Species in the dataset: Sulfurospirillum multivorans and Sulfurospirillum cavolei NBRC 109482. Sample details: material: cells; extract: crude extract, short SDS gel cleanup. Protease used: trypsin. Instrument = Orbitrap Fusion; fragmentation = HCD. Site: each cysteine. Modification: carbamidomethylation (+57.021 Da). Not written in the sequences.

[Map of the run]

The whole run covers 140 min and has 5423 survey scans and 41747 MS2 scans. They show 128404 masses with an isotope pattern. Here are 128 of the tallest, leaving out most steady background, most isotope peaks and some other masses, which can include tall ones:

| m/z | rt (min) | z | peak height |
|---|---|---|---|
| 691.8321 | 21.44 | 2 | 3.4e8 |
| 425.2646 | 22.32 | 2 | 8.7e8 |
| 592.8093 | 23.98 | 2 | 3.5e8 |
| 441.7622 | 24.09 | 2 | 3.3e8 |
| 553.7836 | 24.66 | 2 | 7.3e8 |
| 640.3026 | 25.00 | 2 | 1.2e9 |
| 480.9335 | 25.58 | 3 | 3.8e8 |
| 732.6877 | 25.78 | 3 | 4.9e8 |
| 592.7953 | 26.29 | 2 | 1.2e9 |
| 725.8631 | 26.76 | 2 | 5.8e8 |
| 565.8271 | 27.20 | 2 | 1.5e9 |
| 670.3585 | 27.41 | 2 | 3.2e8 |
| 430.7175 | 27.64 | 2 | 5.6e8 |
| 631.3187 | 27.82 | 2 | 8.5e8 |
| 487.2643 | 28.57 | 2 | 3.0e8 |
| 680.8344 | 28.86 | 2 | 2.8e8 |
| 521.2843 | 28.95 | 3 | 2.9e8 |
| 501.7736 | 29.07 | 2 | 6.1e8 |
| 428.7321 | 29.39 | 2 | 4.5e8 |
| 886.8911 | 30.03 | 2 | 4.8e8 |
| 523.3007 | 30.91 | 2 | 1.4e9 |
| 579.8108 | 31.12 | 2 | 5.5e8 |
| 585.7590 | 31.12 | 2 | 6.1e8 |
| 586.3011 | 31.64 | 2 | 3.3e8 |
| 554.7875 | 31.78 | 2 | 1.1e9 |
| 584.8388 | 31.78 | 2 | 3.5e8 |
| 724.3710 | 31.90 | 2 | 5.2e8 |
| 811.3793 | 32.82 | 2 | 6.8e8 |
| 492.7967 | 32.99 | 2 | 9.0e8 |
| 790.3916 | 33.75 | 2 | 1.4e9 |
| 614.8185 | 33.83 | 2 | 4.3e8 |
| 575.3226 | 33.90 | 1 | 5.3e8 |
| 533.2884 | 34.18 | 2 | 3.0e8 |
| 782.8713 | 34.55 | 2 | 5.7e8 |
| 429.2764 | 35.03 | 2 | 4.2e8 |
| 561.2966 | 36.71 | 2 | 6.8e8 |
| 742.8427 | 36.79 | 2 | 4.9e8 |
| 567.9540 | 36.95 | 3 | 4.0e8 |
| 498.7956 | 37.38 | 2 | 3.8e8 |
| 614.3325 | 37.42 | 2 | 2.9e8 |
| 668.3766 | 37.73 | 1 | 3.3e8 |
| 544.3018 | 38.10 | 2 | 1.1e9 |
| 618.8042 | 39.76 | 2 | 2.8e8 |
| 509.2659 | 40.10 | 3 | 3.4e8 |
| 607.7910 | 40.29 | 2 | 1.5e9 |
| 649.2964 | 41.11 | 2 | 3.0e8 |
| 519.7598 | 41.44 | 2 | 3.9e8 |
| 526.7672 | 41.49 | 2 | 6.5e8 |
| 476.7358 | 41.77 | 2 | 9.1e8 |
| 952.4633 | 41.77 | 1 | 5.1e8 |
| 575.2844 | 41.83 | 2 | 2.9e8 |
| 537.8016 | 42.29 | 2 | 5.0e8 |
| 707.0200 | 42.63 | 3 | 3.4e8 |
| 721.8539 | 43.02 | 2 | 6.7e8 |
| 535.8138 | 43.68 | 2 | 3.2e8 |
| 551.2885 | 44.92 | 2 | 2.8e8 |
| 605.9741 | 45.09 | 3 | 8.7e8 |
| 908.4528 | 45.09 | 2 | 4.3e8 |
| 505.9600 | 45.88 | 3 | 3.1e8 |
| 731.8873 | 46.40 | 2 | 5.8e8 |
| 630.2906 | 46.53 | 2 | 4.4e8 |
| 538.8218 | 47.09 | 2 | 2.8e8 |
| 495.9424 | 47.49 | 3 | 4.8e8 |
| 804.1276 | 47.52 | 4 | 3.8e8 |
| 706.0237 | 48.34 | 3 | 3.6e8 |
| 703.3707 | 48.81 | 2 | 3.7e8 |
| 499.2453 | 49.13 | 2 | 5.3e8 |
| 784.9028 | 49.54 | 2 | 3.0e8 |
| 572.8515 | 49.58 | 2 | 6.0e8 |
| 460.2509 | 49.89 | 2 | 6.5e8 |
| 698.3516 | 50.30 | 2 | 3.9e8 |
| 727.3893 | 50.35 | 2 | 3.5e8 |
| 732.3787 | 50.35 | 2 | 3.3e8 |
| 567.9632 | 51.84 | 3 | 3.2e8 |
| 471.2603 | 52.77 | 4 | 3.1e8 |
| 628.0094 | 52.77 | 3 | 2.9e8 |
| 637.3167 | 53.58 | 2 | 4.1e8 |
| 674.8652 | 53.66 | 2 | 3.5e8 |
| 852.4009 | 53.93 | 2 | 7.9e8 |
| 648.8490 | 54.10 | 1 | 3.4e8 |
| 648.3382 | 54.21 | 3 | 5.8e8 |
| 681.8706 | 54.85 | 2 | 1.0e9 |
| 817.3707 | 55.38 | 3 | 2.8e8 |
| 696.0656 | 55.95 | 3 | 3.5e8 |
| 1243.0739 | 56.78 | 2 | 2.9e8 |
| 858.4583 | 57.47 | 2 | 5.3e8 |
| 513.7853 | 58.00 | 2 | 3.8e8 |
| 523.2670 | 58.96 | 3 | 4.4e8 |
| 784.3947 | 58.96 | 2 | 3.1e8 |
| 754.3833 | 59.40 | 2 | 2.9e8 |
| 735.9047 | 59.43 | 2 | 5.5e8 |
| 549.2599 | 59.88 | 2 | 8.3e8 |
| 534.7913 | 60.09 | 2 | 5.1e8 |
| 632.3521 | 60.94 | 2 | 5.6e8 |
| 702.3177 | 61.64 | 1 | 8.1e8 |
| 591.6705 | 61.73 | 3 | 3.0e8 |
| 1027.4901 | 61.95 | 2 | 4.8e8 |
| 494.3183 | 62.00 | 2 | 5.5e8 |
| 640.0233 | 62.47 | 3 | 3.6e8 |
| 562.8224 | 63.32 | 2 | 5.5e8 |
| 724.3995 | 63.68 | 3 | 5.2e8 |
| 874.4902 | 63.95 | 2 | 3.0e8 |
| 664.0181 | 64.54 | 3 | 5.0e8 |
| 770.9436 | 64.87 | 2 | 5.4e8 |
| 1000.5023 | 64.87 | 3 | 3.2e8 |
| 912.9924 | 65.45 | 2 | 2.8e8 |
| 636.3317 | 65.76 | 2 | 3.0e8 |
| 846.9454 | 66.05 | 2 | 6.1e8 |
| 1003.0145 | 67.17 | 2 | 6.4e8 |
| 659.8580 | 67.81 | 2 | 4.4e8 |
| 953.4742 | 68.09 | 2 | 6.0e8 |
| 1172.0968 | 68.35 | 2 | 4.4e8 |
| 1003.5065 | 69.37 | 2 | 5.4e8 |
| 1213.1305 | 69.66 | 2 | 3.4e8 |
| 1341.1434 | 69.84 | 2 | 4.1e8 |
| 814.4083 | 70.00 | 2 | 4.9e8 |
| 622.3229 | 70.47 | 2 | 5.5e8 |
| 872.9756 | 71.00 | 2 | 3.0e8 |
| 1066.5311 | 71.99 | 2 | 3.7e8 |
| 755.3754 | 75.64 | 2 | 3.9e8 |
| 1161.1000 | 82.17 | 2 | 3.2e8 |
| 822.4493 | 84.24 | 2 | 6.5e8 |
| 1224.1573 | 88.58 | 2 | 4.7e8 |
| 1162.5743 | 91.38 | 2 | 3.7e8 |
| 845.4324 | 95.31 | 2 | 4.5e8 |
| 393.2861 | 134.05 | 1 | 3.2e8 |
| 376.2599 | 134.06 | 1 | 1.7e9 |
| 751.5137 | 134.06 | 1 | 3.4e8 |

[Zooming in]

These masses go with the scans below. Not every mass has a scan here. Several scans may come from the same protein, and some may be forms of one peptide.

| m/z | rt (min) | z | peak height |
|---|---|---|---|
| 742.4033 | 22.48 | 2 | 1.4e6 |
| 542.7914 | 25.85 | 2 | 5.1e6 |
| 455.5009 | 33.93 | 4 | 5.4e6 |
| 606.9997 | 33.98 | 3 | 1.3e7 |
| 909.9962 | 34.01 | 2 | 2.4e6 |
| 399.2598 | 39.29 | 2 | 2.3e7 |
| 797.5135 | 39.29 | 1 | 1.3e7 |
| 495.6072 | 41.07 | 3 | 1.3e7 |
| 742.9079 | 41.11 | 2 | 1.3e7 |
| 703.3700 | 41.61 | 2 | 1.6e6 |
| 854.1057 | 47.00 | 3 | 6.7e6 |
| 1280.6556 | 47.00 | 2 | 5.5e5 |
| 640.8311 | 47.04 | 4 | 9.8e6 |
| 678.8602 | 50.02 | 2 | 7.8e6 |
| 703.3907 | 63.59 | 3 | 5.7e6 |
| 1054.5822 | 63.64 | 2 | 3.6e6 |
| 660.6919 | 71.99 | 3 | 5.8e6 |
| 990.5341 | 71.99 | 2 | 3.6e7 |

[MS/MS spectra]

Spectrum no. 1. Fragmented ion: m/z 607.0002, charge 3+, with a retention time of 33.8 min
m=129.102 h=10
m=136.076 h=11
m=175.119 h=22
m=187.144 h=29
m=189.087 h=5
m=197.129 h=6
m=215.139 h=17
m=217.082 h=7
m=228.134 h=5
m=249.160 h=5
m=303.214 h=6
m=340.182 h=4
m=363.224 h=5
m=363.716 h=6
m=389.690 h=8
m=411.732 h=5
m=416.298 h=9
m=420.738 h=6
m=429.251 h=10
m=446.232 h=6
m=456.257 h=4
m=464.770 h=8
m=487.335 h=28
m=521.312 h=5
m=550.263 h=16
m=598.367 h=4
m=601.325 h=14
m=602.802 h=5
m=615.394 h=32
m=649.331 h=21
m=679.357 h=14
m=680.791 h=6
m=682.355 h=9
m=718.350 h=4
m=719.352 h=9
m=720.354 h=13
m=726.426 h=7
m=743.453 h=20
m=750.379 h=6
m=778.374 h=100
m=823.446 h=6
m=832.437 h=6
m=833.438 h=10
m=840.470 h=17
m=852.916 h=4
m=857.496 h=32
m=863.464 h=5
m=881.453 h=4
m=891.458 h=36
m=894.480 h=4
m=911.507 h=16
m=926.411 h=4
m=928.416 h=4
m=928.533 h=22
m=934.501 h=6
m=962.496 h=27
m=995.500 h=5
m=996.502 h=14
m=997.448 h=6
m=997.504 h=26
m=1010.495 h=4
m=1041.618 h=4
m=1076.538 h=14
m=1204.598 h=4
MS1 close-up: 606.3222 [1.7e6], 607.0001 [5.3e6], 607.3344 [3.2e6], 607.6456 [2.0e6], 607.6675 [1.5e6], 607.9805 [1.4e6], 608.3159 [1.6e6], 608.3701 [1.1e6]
Suggested sequence: TRYEVEIANQQALKR (prob. 0.99)
Explained peaks:
- immonium Y, 136.076
- y(1), 175.119
- y(2), 303.214
- y(6)-17^2, 363.716
- b(6)^2, 389.690
- y(3), 416.298
- y(7)-17^2, 420.738
- y(7)^2, 429.251
- b(7)^2, 446.232
- y(8)-17^2, 456.257
- y(8)^2, 464.770
- y(4), 487.335
- y(9)^2, 521.312
- b(4), 550.263
- y(5)-17, 598.367
- precursor-17^3, 601.325
- b(10)^2, 602.802
- y(5), 615.394
- b(5), 649.331
- y(6)-17, 726.426
- y(6), 743.453
- b(13)-17^2, 750.379
- b(6), 778.374
- y(7)-17, 840.470
- y(7), 857.496
- a(7), 863.464
- b(7), 891.458
- y(8)-17, 911.507
- y(8), 928.533
- a(8), 934.501
- b(8), 962.496
- y(9), 1041.618
- b(9), 1076.538
- b(10), 1204.598

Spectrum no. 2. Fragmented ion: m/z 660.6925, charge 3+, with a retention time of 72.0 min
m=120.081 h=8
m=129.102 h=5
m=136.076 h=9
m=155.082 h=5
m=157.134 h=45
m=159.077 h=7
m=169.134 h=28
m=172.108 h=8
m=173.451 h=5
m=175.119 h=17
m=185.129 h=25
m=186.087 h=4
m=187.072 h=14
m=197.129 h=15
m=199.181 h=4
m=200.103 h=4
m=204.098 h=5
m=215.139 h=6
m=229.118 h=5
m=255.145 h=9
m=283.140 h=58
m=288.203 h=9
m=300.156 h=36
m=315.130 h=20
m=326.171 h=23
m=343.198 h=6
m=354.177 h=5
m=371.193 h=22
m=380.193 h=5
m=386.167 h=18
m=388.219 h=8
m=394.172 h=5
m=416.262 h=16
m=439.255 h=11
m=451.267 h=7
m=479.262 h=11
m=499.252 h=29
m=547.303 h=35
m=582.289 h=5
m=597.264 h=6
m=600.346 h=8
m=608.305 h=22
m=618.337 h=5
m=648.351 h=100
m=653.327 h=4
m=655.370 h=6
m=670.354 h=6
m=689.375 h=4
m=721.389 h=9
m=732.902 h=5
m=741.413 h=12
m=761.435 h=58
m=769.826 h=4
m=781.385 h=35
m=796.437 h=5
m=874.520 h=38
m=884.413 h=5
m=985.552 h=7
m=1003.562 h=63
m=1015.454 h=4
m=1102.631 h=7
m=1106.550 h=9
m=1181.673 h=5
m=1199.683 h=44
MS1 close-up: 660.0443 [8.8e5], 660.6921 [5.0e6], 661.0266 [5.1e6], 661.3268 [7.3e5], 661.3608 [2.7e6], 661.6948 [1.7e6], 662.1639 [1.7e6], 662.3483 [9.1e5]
Suggested sequence: AIDAQPGQPVELLTMQLR (prob. 0.99)
Explained peaks:
- int PG, 155.082
- a(2), 157.134
- int DA-28, 159.077
- int PV-28, 169.134
- int AQ-28, 172.108
- y(1), 175.119
- b(2), 185.129
- int GQ, 186.087
- int DA, 187.072
- int PV, 197.129
- int AQ, 200.103
- int LT, 215.139
- int ID, 229.118
- int QPG, 283.140
- y(2), 288.203
- b(3), 300.156
- int DAQ, 315.130
- int PVE, 326.171
- a(4), 343.198
- int AQPG, 354.177
- b(4), 371.193
- int PGQP, 380.193
- y(3), 416.262
- int PVEL, 439.255
- int PGQPV, 479.262
- b(5), 499.252
- y(4), 547.303
- y(10)^2, 600.346
- int PGQPVE, 608.305
- y(5), 648.351
- b(7), 653.327
- y(11)-18^2, 655.370
- y(13)-17^2, 732.902
- y(13)^2, 741.413
- y(6), 761.435
- b(8), 781.385
- y(14)-18^2, 796.437
- y(7), 874.520
- y(8)-18, 985.552
- y(8), 1003.562
- y(9), 1102.631
- b(11), 1106.550
- y(10)-18, 1181.673
- y(10), 1199.683

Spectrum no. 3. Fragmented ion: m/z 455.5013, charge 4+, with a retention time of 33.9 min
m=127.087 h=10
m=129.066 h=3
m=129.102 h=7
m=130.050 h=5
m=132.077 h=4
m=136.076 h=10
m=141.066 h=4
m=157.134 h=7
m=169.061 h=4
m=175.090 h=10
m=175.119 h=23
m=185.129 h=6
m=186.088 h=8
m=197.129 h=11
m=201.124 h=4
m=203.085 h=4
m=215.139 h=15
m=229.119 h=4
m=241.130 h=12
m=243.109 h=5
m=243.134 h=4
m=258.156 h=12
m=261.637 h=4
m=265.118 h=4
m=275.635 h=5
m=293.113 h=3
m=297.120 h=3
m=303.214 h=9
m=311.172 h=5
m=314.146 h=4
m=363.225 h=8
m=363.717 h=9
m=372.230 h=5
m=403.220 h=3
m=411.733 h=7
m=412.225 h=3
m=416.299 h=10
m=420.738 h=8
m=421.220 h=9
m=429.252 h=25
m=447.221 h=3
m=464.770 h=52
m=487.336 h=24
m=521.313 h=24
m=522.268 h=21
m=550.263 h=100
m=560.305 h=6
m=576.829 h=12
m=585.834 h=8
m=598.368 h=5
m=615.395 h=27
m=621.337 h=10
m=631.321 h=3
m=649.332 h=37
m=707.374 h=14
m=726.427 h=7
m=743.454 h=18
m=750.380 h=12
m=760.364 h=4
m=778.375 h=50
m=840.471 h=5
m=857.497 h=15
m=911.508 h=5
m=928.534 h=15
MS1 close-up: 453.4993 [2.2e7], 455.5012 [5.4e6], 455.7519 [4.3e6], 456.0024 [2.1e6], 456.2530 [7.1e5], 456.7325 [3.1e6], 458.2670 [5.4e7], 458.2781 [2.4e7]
The same neutral mass as scan 1, in a different charge state and at about the same time. The peaks in common include that scan's y(4), y(5), y(6), y(7), y(7)^2, y(8), y(8)^2 and y(9)^2.
Suggested sequence: TRYEVEIANQQALKR (prob. 0.99)
Explained peaks:
- immonium Y, 136.076
- int IA-28, 157.134
- y(1), 175.119
- int IA, 185.129
- int AN, 186.088
- int EV-28, 201.124
- int EI-28, 215.139
- int EV, 229.119
- b(2)-17, 241.130
- int NQ, 243.109
- int EI, 243.134
- b(2), 258.156
- int YE-28, 265.118
- b(4)^2, 275.635
- int YE, 293.113
- y(2), 303.214
- int ANQ, 314.146
- y(6)-17^2, 363.717
- y(6)^2, 372.230
- y(3), 416.299
- y(7)-17^2, 420.738
- b(3), 421.220
- y(7)^2, 429.252
- y(8)^2, 464.770
- y(4), 487.336
- y(9)^2, 521.313
- a(4), 522.268
- b(4), 550.263
- y(10)-18^2, 576.829
- y(10)^2, 585.834
- y(5)-17, 598.368
- y(5), 615.395
- a(5), 621.337
- b(5)-18, 631.321
- b(5), 649.332
- y(6)-17, 726.427
- y(6), 743.454
- b(13)-17^2, 750.380
- b(6)-18, 760.364
- b(6), 778.375
- y(7)-17, 840.471
- y(7), 857.497
- y(8)-17, 911.508
- y(8), 928.534

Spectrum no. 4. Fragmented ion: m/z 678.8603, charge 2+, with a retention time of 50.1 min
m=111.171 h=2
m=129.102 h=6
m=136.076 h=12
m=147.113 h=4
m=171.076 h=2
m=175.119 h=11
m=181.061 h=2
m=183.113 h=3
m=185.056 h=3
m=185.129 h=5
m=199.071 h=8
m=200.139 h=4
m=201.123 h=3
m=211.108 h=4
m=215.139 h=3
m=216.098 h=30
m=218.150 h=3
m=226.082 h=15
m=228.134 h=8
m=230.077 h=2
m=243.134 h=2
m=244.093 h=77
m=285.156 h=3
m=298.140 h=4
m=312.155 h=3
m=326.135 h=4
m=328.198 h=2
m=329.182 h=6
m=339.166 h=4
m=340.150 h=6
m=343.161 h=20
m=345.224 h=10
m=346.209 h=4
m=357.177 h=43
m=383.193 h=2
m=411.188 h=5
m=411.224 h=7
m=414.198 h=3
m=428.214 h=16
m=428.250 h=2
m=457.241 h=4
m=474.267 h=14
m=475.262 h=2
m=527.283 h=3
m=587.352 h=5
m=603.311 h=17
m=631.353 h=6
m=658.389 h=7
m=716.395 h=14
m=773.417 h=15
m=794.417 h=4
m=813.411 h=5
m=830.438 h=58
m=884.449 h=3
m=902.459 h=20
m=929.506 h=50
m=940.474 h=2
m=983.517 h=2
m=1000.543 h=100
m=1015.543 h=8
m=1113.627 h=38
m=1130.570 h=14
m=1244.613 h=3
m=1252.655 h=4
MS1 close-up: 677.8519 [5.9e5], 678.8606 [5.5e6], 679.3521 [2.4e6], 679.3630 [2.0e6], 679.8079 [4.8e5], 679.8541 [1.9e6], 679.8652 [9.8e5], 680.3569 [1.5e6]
Suggested sequence: NEIAVNIEEGIR (prob. 0.99)
Explained peaks:
- y(1), 175.119
- int IA, 185.129
- int EI-28, 215.139
- a(2), 216.098
- b(2)-18, 226.082
- int EI, 243.134
- b(2), 244.093
- int AVN, 285.156
- y(3)-17, 328.198
- a(3), 329.182
- b(3)-18, 339.166
- b(3)-17, 340.150
- y(3), 345.224
- b(3), 357.177
- b(4)-17, 411.188
- b(4), 428.214
- y(4)-17, 457.241
- y(4), 474.267
- b(5), 527.283
- y(5), 603.311
- y(6), 716.395
- y(7)-17, 813.411
- y(7), 830.438
- y(8), 929.506
- y(9)-17, 983.517
- y(9), 1000.543
- y(10), 1113.627
Likely co-fragmented peptide: LNDLEDALQQAK (2+, m/z 679.35): y(1) 147.113, y(2) 218.150, b(2) 228.134, b(3) 343.161, y(3) 346.209, y(5) 587.352, y(6) 658.389, y(7) 773.417, y(8) 902.459, y(9) 1015.543, y(10) 1130.570, y(11) 1244.613

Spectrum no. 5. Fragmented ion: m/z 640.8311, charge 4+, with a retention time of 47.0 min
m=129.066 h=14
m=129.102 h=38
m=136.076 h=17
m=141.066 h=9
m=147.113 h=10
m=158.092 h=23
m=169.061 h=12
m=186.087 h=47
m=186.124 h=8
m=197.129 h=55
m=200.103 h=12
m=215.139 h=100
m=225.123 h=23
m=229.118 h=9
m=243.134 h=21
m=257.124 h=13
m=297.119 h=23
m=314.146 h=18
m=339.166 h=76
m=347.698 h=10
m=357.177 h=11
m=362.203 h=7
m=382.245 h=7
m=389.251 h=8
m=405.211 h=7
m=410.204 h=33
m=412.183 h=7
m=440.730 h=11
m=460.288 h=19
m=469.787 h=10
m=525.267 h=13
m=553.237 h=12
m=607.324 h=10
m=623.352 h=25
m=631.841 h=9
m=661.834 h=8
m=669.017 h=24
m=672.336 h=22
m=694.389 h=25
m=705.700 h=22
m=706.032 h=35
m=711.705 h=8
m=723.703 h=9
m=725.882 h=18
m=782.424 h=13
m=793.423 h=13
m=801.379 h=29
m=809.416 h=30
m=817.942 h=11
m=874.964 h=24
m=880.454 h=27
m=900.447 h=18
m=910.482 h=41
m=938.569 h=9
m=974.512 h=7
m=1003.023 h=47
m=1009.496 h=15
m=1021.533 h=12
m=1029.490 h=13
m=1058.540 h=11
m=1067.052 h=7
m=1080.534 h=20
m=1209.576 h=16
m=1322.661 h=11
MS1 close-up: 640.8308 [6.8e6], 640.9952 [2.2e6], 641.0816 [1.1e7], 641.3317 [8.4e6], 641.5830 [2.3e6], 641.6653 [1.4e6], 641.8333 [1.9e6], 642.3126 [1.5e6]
Suggested sequence: EINAQGQANAIKIEAEADAYANKK (prob. 0.99)
Explained peaks:
- y(1)-18, 129.102
- immonium Y, 136.076
- y(1), 147.113
- int NA-28, 158.092
- int NA, 186.087
- int AQ, 200.103
- a(2), 215.139
- b(2)-18, 225.123
- b(2), 243.134
- int AQG, 257.124
- int NAQ, 314.146
- b(3)-18, 339.166
- y(6)^2, 347.698
- b(3), 357.177
- y(3), 389.251
- y(7)^2, 405.211
- b(4)-18, 410.204
- y(8)^2, 440.730
- y(4), 460.288
- y(17)^3, 607.324
- y(5), 623.352
- y(12)^2, 661.834
- y(19)^3, 669.017
- y(6), 694.389
- y(20)^3, 711.705
- y(13)^2, 725.882
- y(14)^2, 782.424
- y(7), 809.416
- y(15)^2, 817.942
- y(16)^2, 874.964
- y(8), 880.454
- y(17)^2, 910.482
- y(18)^2, 974.512
- y(19)^2, 1003.023
- y(9), 1009.496
- y(20)-17^2, 1058.540
- y(20)^2, 1067.052
- y(10), 1080.534
- y(11), 1209.576
- y(12), 1322.661
Likely co-fragmented peptide: GKPVPNAEVEVEFYNTK (3+, m/z 640.99): b(2) 186.124, y(3) 362.203, b(4) 382.245, y(4) 525.267, y(5) 672.336, b(8) 793.423, y(6) 801.379, y(7) 900.447, b(10) 1021.533, y(8) 1029.490

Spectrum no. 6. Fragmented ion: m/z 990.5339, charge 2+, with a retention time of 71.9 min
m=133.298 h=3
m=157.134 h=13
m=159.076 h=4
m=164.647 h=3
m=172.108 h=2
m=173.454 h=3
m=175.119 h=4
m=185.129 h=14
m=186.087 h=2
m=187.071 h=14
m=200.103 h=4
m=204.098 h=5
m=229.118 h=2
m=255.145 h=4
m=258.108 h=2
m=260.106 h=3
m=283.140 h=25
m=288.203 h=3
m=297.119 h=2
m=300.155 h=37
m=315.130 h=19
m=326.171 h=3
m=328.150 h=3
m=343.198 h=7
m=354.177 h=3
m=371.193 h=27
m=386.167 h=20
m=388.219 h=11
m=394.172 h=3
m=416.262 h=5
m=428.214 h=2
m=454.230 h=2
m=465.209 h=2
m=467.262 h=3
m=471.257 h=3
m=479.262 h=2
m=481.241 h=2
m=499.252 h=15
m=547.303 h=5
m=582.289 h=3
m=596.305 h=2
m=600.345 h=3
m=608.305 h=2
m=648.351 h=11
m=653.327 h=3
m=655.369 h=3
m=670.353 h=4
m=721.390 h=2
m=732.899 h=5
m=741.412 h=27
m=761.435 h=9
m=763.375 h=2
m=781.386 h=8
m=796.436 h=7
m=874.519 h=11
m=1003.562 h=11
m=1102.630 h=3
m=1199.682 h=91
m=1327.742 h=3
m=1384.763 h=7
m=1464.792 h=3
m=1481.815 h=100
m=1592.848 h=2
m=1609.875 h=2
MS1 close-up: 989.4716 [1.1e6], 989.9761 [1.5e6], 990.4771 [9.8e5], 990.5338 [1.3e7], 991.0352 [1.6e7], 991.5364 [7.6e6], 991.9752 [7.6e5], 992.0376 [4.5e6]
The same neutral mass as scan 2, at another charge and at about the same time. The peaks in common include that scan's y(5), y(6), y(7), y(8), y(9), y(10), y(10)^2 and y(13)^2.
Suggested sequence: AIDAQPGQPVELLTMQLR (prob. 0.99)
Explained peaks:
- a(2), 157.134
- int DA-28, 159.076
- int AQ-28, 172.108
- y(1), 175.119
- b(2), 185.129
- int GQ, 186.087
- int DA, 187.071
- int AQ, 200.103
- int ID, 229.118
- int MQ, 260.106
- int QPG, 283.140
- y(2), 288.203
- b(3), 300.155
- int DAQ, 315.130
- int PVE, 326.171
- a(4), 343.198
- int AQPG, 354.177
- b(4), 371.193
- y(3), 416.262
- int IDAQ, 428.214
- int QPVE, 454.230
- a(5), 471.257
- int PGQPV, 479.262
- b(5)-18, 481.241
- b(5), 499.252
- y(4), 547.303
- b(6), 596.305
- y(10)^2, 600.345
- int PGQPVE, 608.305
- y(5), 648.351
- b(7), 653.327
- y(11)-18^2, 655.369
- y(13)-17^2, 732.899
- y(13)^2, 741.412
- y(6), 761.435
- b(8)-18, 763.375
- b(8), 781.386
- y(14)-18^2, 796.436
- y(7), 874.519
- y(8), 1003.562
- y(9), 1102.630
- y(10), 1199.682
- y(11), 1327.742
- y(12), 1384.763
- y(13)-17, 1464.792
- y(13), 1481.815
- y(14)-17, 1592.848
- y(14), 1609.875

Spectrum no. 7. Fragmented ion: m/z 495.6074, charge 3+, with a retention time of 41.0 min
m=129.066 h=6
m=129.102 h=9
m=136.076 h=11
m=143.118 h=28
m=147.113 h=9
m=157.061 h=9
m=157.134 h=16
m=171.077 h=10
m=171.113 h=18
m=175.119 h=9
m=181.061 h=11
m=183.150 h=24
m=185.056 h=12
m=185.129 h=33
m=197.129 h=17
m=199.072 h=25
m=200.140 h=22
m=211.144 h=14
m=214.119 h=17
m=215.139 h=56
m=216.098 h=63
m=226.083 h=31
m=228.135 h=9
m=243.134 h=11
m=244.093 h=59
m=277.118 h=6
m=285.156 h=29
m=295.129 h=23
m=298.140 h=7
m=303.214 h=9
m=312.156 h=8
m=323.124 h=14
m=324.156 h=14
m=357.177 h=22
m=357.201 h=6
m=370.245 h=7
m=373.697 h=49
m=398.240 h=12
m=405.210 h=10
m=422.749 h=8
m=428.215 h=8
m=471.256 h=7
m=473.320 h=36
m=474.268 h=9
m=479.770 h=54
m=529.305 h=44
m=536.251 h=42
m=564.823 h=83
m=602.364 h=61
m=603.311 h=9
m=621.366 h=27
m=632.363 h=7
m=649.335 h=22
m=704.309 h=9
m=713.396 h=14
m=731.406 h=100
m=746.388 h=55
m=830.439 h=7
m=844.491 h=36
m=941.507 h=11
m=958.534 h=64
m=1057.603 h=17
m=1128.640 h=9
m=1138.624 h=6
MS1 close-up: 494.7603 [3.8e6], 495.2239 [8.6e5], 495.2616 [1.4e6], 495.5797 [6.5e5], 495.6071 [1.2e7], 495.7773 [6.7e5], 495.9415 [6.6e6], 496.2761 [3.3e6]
Compared with scan 4, the neutral mass is about 128.09 Da heavier. The peaks in common include scan 4's b(2), b(3) and b(4). Shifted by that mass: that scan's y(1) to 303.214 (y(2) here), y(3) to 473.320 (y(4) here), y(4) to 602.364 (y(5) here), y(5) to 731.406 (y(6) here), y(6) to 844.491 (y(7) here).
Suggested sequence: NEIAVNIEEGIRK (prob. 0.99)
Explained peaks:
- y(1)-18, 129.102
- int AV-28, 143.118
- y(1), 147.113
- int IA-28, 157.134
- int AV, 171.113
- int IA, 185.129
- y(3)-17^2, 200.140
- int VN, 214.119
- a(2), 216.098
- b(2)-18, 226.083
- int NI, 228.135
- b(2), 244.093
- int AVN, 285.156
- y(2), 303.214
- b(3), 357.177
- y(6)-18^2, 357.201
- int IAVN, 398.240
- y(7)^2, 422.749
- b(4), 428.215
- y(8)-17^2, 471.256
- y(4), 473.320
- y(8)^2, 479.770
- y(9)^2, 529.305
- y(10)^2, 564.823
- y(5), 602.364
- y(11)^2, 621.366
- y(6)-18, 713.396
- y(6), 731.406
- y(7), 844.491
- y(8)-17, 941.507
- y(8), 958.534
- y(9), 1057.603
- y(10), 1128.640
Likely co-fragmented peptide: EIPLMTER (2+, m/z 494.76): y(1) 175.119, b(2) 243.134, y(3) 405.210, y(4) 536.251, y(5) 649.335, y(6) 746.388

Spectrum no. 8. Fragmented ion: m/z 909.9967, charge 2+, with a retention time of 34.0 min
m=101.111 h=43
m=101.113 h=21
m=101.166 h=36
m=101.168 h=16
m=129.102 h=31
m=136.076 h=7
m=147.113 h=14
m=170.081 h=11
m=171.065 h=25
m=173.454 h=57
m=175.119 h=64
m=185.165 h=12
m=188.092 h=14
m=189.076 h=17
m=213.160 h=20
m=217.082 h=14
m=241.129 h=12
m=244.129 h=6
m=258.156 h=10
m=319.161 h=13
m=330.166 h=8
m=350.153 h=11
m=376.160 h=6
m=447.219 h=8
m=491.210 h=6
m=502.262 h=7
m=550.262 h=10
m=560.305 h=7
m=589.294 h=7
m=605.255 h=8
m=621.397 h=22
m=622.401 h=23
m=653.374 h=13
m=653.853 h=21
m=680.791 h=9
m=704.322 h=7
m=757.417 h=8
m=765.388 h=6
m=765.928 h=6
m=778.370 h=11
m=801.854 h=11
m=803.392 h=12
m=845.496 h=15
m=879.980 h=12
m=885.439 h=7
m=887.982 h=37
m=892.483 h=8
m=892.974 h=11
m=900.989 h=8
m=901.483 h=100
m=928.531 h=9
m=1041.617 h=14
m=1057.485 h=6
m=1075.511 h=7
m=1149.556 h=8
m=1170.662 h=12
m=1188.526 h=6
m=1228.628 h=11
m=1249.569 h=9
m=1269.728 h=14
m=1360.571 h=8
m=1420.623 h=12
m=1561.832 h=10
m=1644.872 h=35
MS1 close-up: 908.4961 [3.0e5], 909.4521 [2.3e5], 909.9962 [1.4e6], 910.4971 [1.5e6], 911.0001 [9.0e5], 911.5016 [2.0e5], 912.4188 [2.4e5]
The same neutral mass as scan 1, in a different charge state and at about the same time. The peaks in common include that scan's b(4), b(6), y(1), y(8) and y(9).
Suggested sequence: TRYEVEIANQQALKR (prob. 0.90)
Explained peaks:
- immonium Y, 136.076
- y(1), 175.119
- b(2)-17, 241.129
- b(2), 258.156
- b(4), 550.262
- b(6), 778.370
- precursor-18^2, 900.989
- precursor-17^2, 901.483
- y(8), 928.531
- y(9), 1041.617
- y(10), 1170.662
- y(11), 1269.728
- y(13), 1561.832
- b(14), 1644.872
Likely co-fragmented peptide: SEIEGDMGDSHMGVQAR (2+, m/z 909.89): b(2) 217.082, b(3) 330.166, y(8) 885.439, y(10) 1057.485, y(11) 1188.526, y(13) 1360.571

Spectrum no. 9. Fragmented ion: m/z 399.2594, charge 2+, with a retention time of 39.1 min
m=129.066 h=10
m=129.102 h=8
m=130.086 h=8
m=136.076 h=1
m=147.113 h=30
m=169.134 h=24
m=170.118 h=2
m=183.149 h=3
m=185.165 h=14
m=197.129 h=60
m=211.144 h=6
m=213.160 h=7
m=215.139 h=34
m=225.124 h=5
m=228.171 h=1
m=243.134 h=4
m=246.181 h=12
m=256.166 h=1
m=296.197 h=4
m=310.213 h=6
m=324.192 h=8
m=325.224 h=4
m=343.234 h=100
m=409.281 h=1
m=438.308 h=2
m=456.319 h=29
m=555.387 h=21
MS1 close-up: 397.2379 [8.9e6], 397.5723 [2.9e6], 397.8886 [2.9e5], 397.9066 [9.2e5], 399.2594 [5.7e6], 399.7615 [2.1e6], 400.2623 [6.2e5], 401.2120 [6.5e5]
Suggested sequence: EIVLPVK (prob. 0.99)
Explained peaks:
- y(1)-18, 129.102
- y(1)-17, 130.086
- y(1), 147.113
- int PV-28, 169.134
- int LP-28, 183.149
- int IV-28, 185.165
- int PV, 197.129
- int LP, 211.144
- int IV, 213.160
- a(2), 215.139
- b(2)-18, 225.124
- y(2)-18, 228.171
- b(2), 243.134
- y(2), 246.181
- int VLP, 310.213
- b(3)-18, 324.192
- y(3)-18, 325.224
- y(3), 343.234
- int VLPV, 409.281
- y(4)-18, 438.308
- y(4), 456.319
- y(5), 555.387

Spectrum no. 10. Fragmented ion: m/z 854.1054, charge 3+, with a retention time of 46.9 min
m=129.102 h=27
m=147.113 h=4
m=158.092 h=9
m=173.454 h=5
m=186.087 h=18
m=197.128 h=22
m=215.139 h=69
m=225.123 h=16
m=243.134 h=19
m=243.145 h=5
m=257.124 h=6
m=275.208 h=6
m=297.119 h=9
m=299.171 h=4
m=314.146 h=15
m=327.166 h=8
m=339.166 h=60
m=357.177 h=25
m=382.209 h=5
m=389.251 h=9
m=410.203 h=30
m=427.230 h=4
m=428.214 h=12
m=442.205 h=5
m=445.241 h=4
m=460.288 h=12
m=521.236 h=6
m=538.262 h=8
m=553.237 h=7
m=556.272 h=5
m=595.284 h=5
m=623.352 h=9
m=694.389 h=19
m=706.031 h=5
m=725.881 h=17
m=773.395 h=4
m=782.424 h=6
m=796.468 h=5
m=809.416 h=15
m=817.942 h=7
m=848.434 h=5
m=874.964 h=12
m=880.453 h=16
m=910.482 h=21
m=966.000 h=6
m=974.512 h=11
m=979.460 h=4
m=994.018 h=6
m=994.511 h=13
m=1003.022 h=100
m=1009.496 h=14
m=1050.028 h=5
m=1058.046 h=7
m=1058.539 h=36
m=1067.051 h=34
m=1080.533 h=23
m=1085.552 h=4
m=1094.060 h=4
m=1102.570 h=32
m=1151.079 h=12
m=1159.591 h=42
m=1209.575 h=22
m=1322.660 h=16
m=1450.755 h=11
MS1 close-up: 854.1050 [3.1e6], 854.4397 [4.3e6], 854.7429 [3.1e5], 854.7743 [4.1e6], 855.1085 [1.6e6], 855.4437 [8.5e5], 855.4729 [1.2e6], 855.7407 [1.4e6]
The same neutral mass as scan 5, at another charge and at about the same time. Recurring here: scan 5's y(13)^2, y(14)^2, y(15)^2, y(16)^2, y(17)^2, y(18)^2, y(19)^2 and y(20)^2.
Suggested sequence: EINAQGQANAIKIEAEADAYANKK (prob. 0.99)
Explained peaks:
- y(1)-18, 129.102
- y(1), 147.113
- int NA-28, 158.092
- int NA, 186.087
- a(2), 215.139
- b(2)-18, 225.123
- b(2), 243.134
- int NK, 243.145
- int AQG, 257.124
- y(2), 275.208
- int INA, 299.171
- int NAQ, 314.146
- b(3)-18, 339.166
- b(3), 357.177
- y(3), 389.251
- b(4)-18, 410.203
- int INAQ, 427.230
- b(4), 428.214
- y(4), 460.288
- b(5)-18, 538.262
- b(5), 556.272
- b(6)-18, 595.284
- y(5), 623.352
- y(6), 694.389
- y(13)^2, 725.881
- y(22)^3, 773.395
- y(14)^2, 782.424
- y(7), 809.416
- y(15)^2, 817.942
- precursor-17^3, 848.434
- y(16)^2, 874.964
- y(8), 880.453
- y(17)^2, 910.482
- y(18)-17^2, 966.000
- y(18)^2, 974.512
- b(10)-18, 979.460
- y(19)-18^2, 994.018
- y(19)-17^2, 994.511
- y(19)^2, 1003.022
- y(9), 1009.496
- y(20)-18^2, 1058.046
- y(20)-17^2, 1058.539
- y(20)^2, 1067.051
- y(10), 1080.533
- y(21)-17^2, 1094.060
- y(21)^2, 1102.570
- y(22)-17^2, 1151.079
- y(22)^2, 1159.591
- y(11), 1209.575
- y(12), 1322.660
- y(13), 1450.755

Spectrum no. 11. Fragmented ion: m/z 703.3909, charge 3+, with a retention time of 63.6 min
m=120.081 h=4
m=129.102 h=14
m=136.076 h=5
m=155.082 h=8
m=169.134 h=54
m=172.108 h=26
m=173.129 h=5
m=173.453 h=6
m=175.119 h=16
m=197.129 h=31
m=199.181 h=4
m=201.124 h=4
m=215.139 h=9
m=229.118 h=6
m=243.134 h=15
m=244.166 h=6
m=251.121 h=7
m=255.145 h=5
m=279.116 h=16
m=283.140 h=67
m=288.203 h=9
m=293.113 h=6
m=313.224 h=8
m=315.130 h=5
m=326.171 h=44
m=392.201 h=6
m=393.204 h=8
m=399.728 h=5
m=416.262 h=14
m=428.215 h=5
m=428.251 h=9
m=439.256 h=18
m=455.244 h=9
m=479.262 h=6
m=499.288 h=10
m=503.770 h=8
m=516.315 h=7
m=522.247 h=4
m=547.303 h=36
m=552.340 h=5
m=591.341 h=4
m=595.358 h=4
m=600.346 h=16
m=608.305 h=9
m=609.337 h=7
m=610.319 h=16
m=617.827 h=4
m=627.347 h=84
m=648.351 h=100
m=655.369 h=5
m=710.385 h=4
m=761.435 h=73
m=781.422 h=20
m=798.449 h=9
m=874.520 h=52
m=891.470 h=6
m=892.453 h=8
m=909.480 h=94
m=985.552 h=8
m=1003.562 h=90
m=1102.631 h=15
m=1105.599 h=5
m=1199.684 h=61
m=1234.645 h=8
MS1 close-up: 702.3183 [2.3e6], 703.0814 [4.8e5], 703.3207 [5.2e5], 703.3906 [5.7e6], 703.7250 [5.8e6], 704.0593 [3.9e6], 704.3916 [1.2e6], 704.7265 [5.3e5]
Against scan 2, this peptide measures about 128.10 Da heavier. Shared peaks include scan 2's y(4), y(5), y(6), y(7), y(8), y(9), y(10) and y(10)^2. Moved by the same mass: that scan's b(2) to 313.224 (b(3) here), b(3) to 428.251 (b(4) here), b(4) to 499.288 (b(5) here), b(5) to 627.347 (b(6) here), b(7) to 781.422 (b(8) here).
Suggested sequence: KAIDAQPGQPVELLTMQLR (prob. 0.99)
Explained peaks:
- int PG, 155.082
- int PV-28, 169.134
- y(1), 175.119
- int PV, 197.129
- int ID-28, 201.124
- int LT, 215.139
- int ID, 229.118
- int EL, 243.134
- int QPG, 283.140
- y(2), 288.203
- b(3), 313.224
- int DAQ, 315.130
- int PVE, 326.171
- y(3), 416.262
- int IDAQ, 428.215
- b(4), 428.251
- int PVEL, 439.256
- b(9)^2, 455.244
- int PGQPV, 479.262
- b(5), 499.288
- b(10)^2, 503.770
- y(4), 547.303
- int PVELL, 552.340
- y(10)-18^2, 591.341
- y(10)^2, 600.346
- int PGQPVE, 608.305
- b(6)-18, 609.337
- b(6)-17, 610.319
- b(12)^2, 617.827
- b(6), 627.347
- y(5), 648.351
- y(11)-18^2, 655.369
- y(6), 761.435
- b(8), 781.422
- y(7), 874.520
- b(9)-18, 891.470
- b(9)-17, 892.453
- b(9), 909.480
- y(8)-18, 985.552
- y(8), 1003.562
- y(9), 1102.631
- b(11), 1105.599
- y(10), 1199.684
- b(12), 1234.645

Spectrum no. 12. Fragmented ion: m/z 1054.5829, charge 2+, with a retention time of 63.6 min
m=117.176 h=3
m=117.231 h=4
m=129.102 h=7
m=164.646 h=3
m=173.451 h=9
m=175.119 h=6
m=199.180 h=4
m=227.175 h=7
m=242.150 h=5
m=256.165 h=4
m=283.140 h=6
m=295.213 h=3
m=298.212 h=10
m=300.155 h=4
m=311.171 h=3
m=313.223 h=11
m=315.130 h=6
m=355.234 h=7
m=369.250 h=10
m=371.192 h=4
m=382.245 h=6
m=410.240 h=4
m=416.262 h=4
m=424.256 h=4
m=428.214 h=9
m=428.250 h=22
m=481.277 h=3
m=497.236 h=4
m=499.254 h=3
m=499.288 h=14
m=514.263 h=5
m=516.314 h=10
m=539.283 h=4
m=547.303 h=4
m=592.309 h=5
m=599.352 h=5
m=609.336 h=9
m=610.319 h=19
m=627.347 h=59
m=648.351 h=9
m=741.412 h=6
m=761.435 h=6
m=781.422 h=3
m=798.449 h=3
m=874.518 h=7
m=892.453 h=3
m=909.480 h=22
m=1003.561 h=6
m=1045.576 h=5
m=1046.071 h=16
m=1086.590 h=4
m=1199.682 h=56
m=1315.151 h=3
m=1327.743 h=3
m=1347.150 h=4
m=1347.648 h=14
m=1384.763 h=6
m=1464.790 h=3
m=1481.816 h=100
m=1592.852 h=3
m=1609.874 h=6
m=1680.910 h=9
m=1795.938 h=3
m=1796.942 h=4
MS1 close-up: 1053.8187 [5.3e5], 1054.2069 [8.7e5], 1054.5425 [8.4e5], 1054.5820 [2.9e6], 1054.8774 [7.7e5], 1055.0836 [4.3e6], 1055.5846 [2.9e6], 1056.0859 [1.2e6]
Same neutral mass as scan 11, in a different charge state and at about the same time. Shared peaks include that scan's y(1), y(3), y(4), y(5), y(6), y(7), y(8) and y(10).
Suggested sequence: KAIDAQPGQPVELLTMQLR (prob. 0.99)
Explained peaks:
- y(1), 175.119
- int LL-28, 199.180
- int LL, 227.175
- int QL, 242.150
- int QPG, 283.140
- b(3)-18, 295.213
- int AID, 300.155
- b(3), 313.223
- int DAQ, 315.130
- int AIDA, 371.192
- b(4)-18, 410.240
- y(3), 416.262
- int IDAQ, 428.214
- b(4), 428.250
- b(5)-18, 481.277
- b(5), 499.288
- y(4), 547.303
- a(6), 599.352
- b(6)-18, 609.336
- b(6)-17, 610.319
- b(6), 627.347
- y(5), 648.351
- y(13)^2, 741.412
- y(6), 761.435
- b(8), 781.422
- y(7), 874.518
- b(9)-17, 892.453
- b(9), 909.480
- y(8), 1003.561
- precursor-18^2, 1045.576
- precursor-17^2, 1046.071
- y(10), 1199.682
- y(11), 1327.743
- y(12), 1384.763
- y(13)-17, 1464.790
- y(13), 1481.816
- y(14)-17, 1592.852
- y(14), 1609.874
- y(15), 1680.910
- y(16), 1795.938
- y(16) iso1, 1796.942

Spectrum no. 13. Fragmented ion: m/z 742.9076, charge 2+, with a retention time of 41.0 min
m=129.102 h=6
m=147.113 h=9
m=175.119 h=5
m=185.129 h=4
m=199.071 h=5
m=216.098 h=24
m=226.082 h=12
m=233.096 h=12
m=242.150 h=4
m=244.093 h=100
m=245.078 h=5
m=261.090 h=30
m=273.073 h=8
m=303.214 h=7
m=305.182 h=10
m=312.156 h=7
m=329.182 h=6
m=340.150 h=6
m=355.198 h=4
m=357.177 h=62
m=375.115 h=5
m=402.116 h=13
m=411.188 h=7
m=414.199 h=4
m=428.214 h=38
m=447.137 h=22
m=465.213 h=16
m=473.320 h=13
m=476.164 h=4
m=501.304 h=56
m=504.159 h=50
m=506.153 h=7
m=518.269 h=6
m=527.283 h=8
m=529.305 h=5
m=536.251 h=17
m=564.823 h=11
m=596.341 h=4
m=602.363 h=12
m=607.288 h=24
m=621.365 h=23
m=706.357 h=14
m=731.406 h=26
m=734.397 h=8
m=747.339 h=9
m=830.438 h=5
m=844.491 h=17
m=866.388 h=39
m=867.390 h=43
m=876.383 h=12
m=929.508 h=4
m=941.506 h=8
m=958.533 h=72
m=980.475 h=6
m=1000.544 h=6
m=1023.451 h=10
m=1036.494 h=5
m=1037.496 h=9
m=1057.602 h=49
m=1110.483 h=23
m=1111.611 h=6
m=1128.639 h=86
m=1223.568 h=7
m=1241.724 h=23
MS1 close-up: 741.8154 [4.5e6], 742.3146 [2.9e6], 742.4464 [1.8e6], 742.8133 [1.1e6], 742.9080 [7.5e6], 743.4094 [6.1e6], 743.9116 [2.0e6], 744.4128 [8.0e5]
Same neutral mass as scan 7, at another charge and at about the same time. Recurring here: that scan's y(6), y(7), y(8), y(9), y(9)^2, y(10), y(10)^2 and y(11)^2.
Suggested sequence: NEIAVNIEEGIRK (prob. 0.99)
Explained peaks:
- y(1)-18, 129.102
- y(1), 147.113
- int IA, 185.129
- a(2), 216.098
- b(2)-18, 226.082
- b(2), 244.093
- y(2), 303.214
- a(3), 329.182
- b(3)-17, 340.150
- b(3), 357.177
- b(4)-17, 411.188
- b(4), 428.214
- y(4), 473.320
- b(5), 527.283
- y(9)^2, 529.305
- y(10)^2, 564.823
- y(5), 602.363
- y(11)^2, 621.365
- y(6), 731.406
- precursor-17^2, 734.397
- y(7), 844.491
- y(8)-17, 941.506
- y(8), 958.533
- y(9), 1057.602
- y(10)-17, 1111.611
- y(10), 1128.639
- y(11), 1241.724

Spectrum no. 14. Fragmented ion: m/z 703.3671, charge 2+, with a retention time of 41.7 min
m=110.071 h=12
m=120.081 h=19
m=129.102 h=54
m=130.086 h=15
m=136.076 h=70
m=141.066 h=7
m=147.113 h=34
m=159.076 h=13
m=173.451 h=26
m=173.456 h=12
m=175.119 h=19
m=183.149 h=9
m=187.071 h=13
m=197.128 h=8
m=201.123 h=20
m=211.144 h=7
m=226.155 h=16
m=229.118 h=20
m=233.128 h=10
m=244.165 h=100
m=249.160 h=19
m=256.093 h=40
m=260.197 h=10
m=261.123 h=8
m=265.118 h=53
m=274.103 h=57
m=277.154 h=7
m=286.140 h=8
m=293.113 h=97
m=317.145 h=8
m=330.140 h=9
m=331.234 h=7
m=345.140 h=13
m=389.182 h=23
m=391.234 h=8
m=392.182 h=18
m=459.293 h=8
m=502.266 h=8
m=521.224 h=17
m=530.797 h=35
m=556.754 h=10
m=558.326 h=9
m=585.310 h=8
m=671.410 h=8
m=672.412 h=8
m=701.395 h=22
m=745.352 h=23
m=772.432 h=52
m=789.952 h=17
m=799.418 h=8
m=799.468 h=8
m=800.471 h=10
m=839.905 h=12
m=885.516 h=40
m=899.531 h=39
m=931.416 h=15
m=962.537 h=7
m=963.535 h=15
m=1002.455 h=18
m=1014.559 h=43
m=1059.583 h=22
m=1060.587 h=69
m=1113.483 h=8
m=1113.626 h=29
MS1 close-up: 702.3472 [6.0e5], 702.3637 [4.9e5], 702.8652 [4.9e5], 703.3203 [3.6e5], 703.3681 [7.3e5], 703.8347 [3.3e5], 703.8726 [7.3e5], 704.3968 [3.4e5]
Suggested sequence: YEVEIANQQALK (prob. 0.99)
Explained peaks:
- y(1)-18, 129.102
- y(1)-17, 130.086
- immonium Y, 136.076
- y(1), 147.113
- y(2), 260.197
- a(2), 265.118
- b(2), 293.113
- y(3), 331.234
- b(3), 392.182
- y(4), 459.293
- b(4), 521.224
- y(6), 701.395
- y(7), 772.432
- y(8), 885.516
- y(9), 1014.559
- y(10), 1113.626

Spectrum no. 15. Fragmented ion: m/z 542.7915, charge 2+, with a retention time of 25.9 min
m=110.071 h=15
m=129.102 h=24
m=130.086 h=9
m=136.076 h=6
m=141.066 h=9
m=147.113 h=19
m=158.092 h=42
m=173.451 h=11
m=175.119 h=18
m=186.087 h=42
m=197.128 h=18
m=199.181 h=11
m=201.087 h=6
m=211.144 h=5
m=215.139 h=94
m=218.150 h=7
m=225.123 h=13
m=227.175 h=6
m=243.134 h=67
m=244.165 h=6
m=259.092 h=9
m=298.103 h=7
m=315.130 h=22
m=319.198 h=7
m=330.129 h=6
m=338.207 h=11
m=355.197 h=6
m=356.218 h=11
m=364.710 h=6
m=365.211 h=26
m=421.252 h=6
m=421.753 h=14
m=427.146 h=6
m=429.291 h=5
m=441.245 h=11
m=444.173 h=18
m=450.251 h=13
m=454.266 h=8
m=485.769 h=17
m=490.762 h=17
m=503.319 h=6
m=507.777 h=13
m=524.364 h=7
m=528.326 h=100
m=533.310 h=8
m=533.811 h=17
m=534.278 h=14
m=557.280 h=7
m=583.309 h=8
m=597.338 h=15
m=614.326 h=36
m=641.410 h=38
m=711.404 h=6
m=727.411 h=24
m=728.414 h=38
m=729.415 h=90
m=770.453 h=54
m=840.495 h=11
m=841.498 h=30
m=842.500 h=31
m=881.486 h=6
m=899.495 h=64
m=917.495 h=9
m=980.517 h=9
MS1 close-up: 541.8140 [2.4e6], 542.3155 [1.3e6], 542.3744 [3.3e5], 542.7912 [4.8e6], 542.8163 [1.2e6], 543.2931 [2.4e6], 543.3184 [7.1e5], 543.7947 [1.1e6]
Suggested sequence: NAEELPQKR (prob. 0.99)
Explained peaks:
- a(2), 158.092
- y(1), 175.119
- b(2), 186.087
- b(3)-17, 298.103
- b(3), 315.130
- int AEE, 330.129
- b(4)-17, 427.146
- y(7)-18^2, 441.245
- b(4), 444.173
- y(7)^2, 450.251
- y(8)^2, 485.769
- y(4), 528.326
- precursor-17^2, 534.278
- y(5), 641.410
- y(6), 770.453
- y(7)-18, 881.486
- y(7), 899.495

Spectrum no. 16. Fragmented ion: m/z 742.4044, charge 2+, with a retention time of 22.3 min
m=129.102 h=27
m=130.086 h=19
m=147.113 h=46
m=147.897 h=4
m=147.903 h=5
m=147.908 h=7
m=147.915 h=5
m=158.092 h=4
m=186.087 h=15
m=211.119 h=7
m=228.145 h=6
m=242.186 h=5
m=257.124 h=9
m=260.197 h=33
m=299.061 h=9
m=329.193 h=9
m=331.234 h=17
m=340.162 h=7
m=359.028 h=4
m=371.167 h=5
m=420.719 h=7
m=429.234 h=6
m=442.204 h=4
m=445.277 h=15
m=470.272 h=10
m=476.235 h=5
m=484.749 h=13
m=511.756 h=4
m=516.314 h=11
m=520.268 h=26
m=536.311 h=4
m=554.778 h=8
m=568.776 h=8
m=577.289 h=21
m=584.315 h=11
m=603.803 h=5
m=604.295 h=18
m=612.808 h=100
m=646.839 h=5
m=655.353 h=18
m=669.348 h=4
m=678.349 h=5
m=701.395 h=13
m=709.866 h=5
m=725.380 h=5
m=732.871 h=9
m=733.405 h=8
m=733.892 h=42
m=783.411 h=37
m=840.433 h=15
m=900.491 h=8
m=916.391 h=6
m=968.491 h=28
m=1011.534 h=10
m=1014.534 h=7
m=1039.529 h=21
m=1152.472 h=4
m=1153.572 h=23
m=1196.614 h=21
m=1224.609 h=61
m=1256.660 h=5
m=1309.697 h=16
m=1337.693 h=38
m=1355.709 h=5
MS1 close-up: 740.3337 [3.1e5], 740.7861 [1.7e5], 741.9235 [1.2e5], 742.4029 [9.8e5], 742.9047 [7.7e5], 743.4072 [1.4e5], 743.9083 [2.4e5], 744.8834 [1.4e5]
Suggested sequence: AREINAQGQANAIK (prob. 0.99)
Explained peaks:
- y(1)-18, 129.102
- y(1)-17, 130.086
- y(1), 147.113
- int NA-28, 158.092
- int NA, 186.087
- b(2)-17, 211.119
- b(2), 228.145
- y(2)-18, 242.186
- int AQG, 257.124
- y(2), 260.197
- a(3), 329.193
- y(3), 331.234
- b(3)-17, 340.162
- int NAQG, 371.167
- b(8)^2, 420.719
- y(4), 445.277
- b(4), 470.272
- b(9)-17^2, 476.235
- b(9)^2, 484.749
- b(10)-17^2, 511.756
- y(5), 516.314
- b(10)^2, 520.268
- b(11)-17^2, 568.776
- b(11)^2, 577.289
- b(5), 584.315
- b(12)-18^2, 603.803
- b(12)-17^2, 604.295
- b(12)^2, 612.808
- b(6), 655.353
- b(13)^2, 669.348
- y(7), 701.395
- precursor-17^2, 733.892
- b(7), 783.411
- b(8), 840.433
- y(9), 900.491
- b(9), 968.491
- a(10), 1011.534
- y(10), 1014.534
- b(10), 1039.529
- b(11), 1153.572
- a(12), 1196.614
- b(12), 1224.609
- y(12), 1256.660
- a(13), 1309.697
- b(13), 1337.693

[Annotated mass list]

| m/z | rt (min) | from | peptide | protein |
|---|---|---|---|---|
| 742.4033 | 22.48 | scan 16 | AREINAQGQANAIK | Membrane protease subunit, stomatin/prohibitin-like protein (A0AA86AKG7) |
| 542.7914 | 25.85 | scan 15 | NAEELPQKR | Membrane protease subunit, stomatin/prohibitin-like protein (A0AA86AKG7) |
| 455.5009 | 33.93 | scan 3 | TRYEVEIANQQALKR | Membrane protease subunit, stomatin/prohibitin-like protein (A0AA86AKG7) |
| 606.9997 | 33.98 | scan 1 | TRYEVEIANQQALKR | Membrane protease subunit, stomatin/prohibitin-like protein (A0AA86AKG7) |
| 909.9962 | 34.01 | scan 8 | TRYEVEIANQQALKR | Membrane protease subunit, stomatin/prohibitin-like protein (A0AA86AKG7) |
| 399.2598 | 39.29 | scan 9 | EIVLPVK | Membrane protease subunit, stomatin/prohibitin-like protein (A0AA86AKG7) |
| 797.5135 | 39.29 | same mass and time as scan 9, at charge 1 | EIVLPVK | Membrane protease subunit, stomatin/prohibitin-like protein (A0AA86AKG7) |
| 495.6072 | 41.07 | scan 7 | NEIAVNIEEGIRK | Membrane protease subunit, stomatin/prohibitin-like protein (A0AA86AKG7) |
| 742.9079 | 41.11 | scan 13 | NEIAVNIEEGIRK | Membrane protease subunit, stomatin/prohibitin-like protein (A0AA86AKG7) |
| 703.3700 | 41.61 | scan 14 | YEVEIANQQALK | Membrane protease subunit, stomatin/prohibitin-like protein (A0AA86AKG7) |
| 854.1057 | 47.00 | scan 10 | EINAQGQANAIKIEAEADAYANKK | Membrane protease subunit, stomatin/prohibitin-like protein (A0AA86AKG7) |
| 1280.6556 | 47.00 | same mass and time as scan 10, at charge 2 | EINAQGQANAIKIEAEADAYANKK | Membrane protease subunit, stomatin/prohibitin-like protein (A0AA86AKG7) |
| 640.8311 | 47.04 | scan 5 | EINAQGQANAIKIEAEADAYANKK | Membrane protease subunit, stomatin/prohibitin-like protein (A0AA86AKG7) |
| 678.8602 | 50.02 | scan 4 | NEIAVNIEEGIR | Membrane protease subunit, stomatin/prohibitin-like protein (A0AA86AKG7) |
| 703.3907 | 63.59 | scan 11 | KAIDAQPGQPVELLTMQLR | Membrane protease subunit, stomatin/prohibitin-like protein (A0AA86AKG7) |
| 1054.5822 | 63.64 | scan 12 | KAIDAQPGQPVELLTMQLR | Membrane protease subunit, stomatin/prohibitin-like protein (A0AA86AKG7) |
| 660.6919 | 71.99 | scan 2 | AIDAQPGQPVELLTMQLR | Membrane protease subunit, stomatin/prohibitin-like protein (A0AA86AKG7) |
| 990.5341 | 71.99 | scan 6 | AIDAQPGQPVELLTMQLR | Membrane protease subunit, stomatin/prohibitin-like protein (A0AA86AKG7) |

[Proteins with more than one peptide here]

- Scans 1, 2, 3, 4, 5, 6, 7, 8, 9, 10, 11, 12, 13, 14, 15 and 16: 10 peptides of Membrane protease subunit, stomatin/prohibitin-like protein (SMUL_0240, A0AA86AKG7). These scans cover residues 192-238, 256-270 and 280-305 of its 364 residues.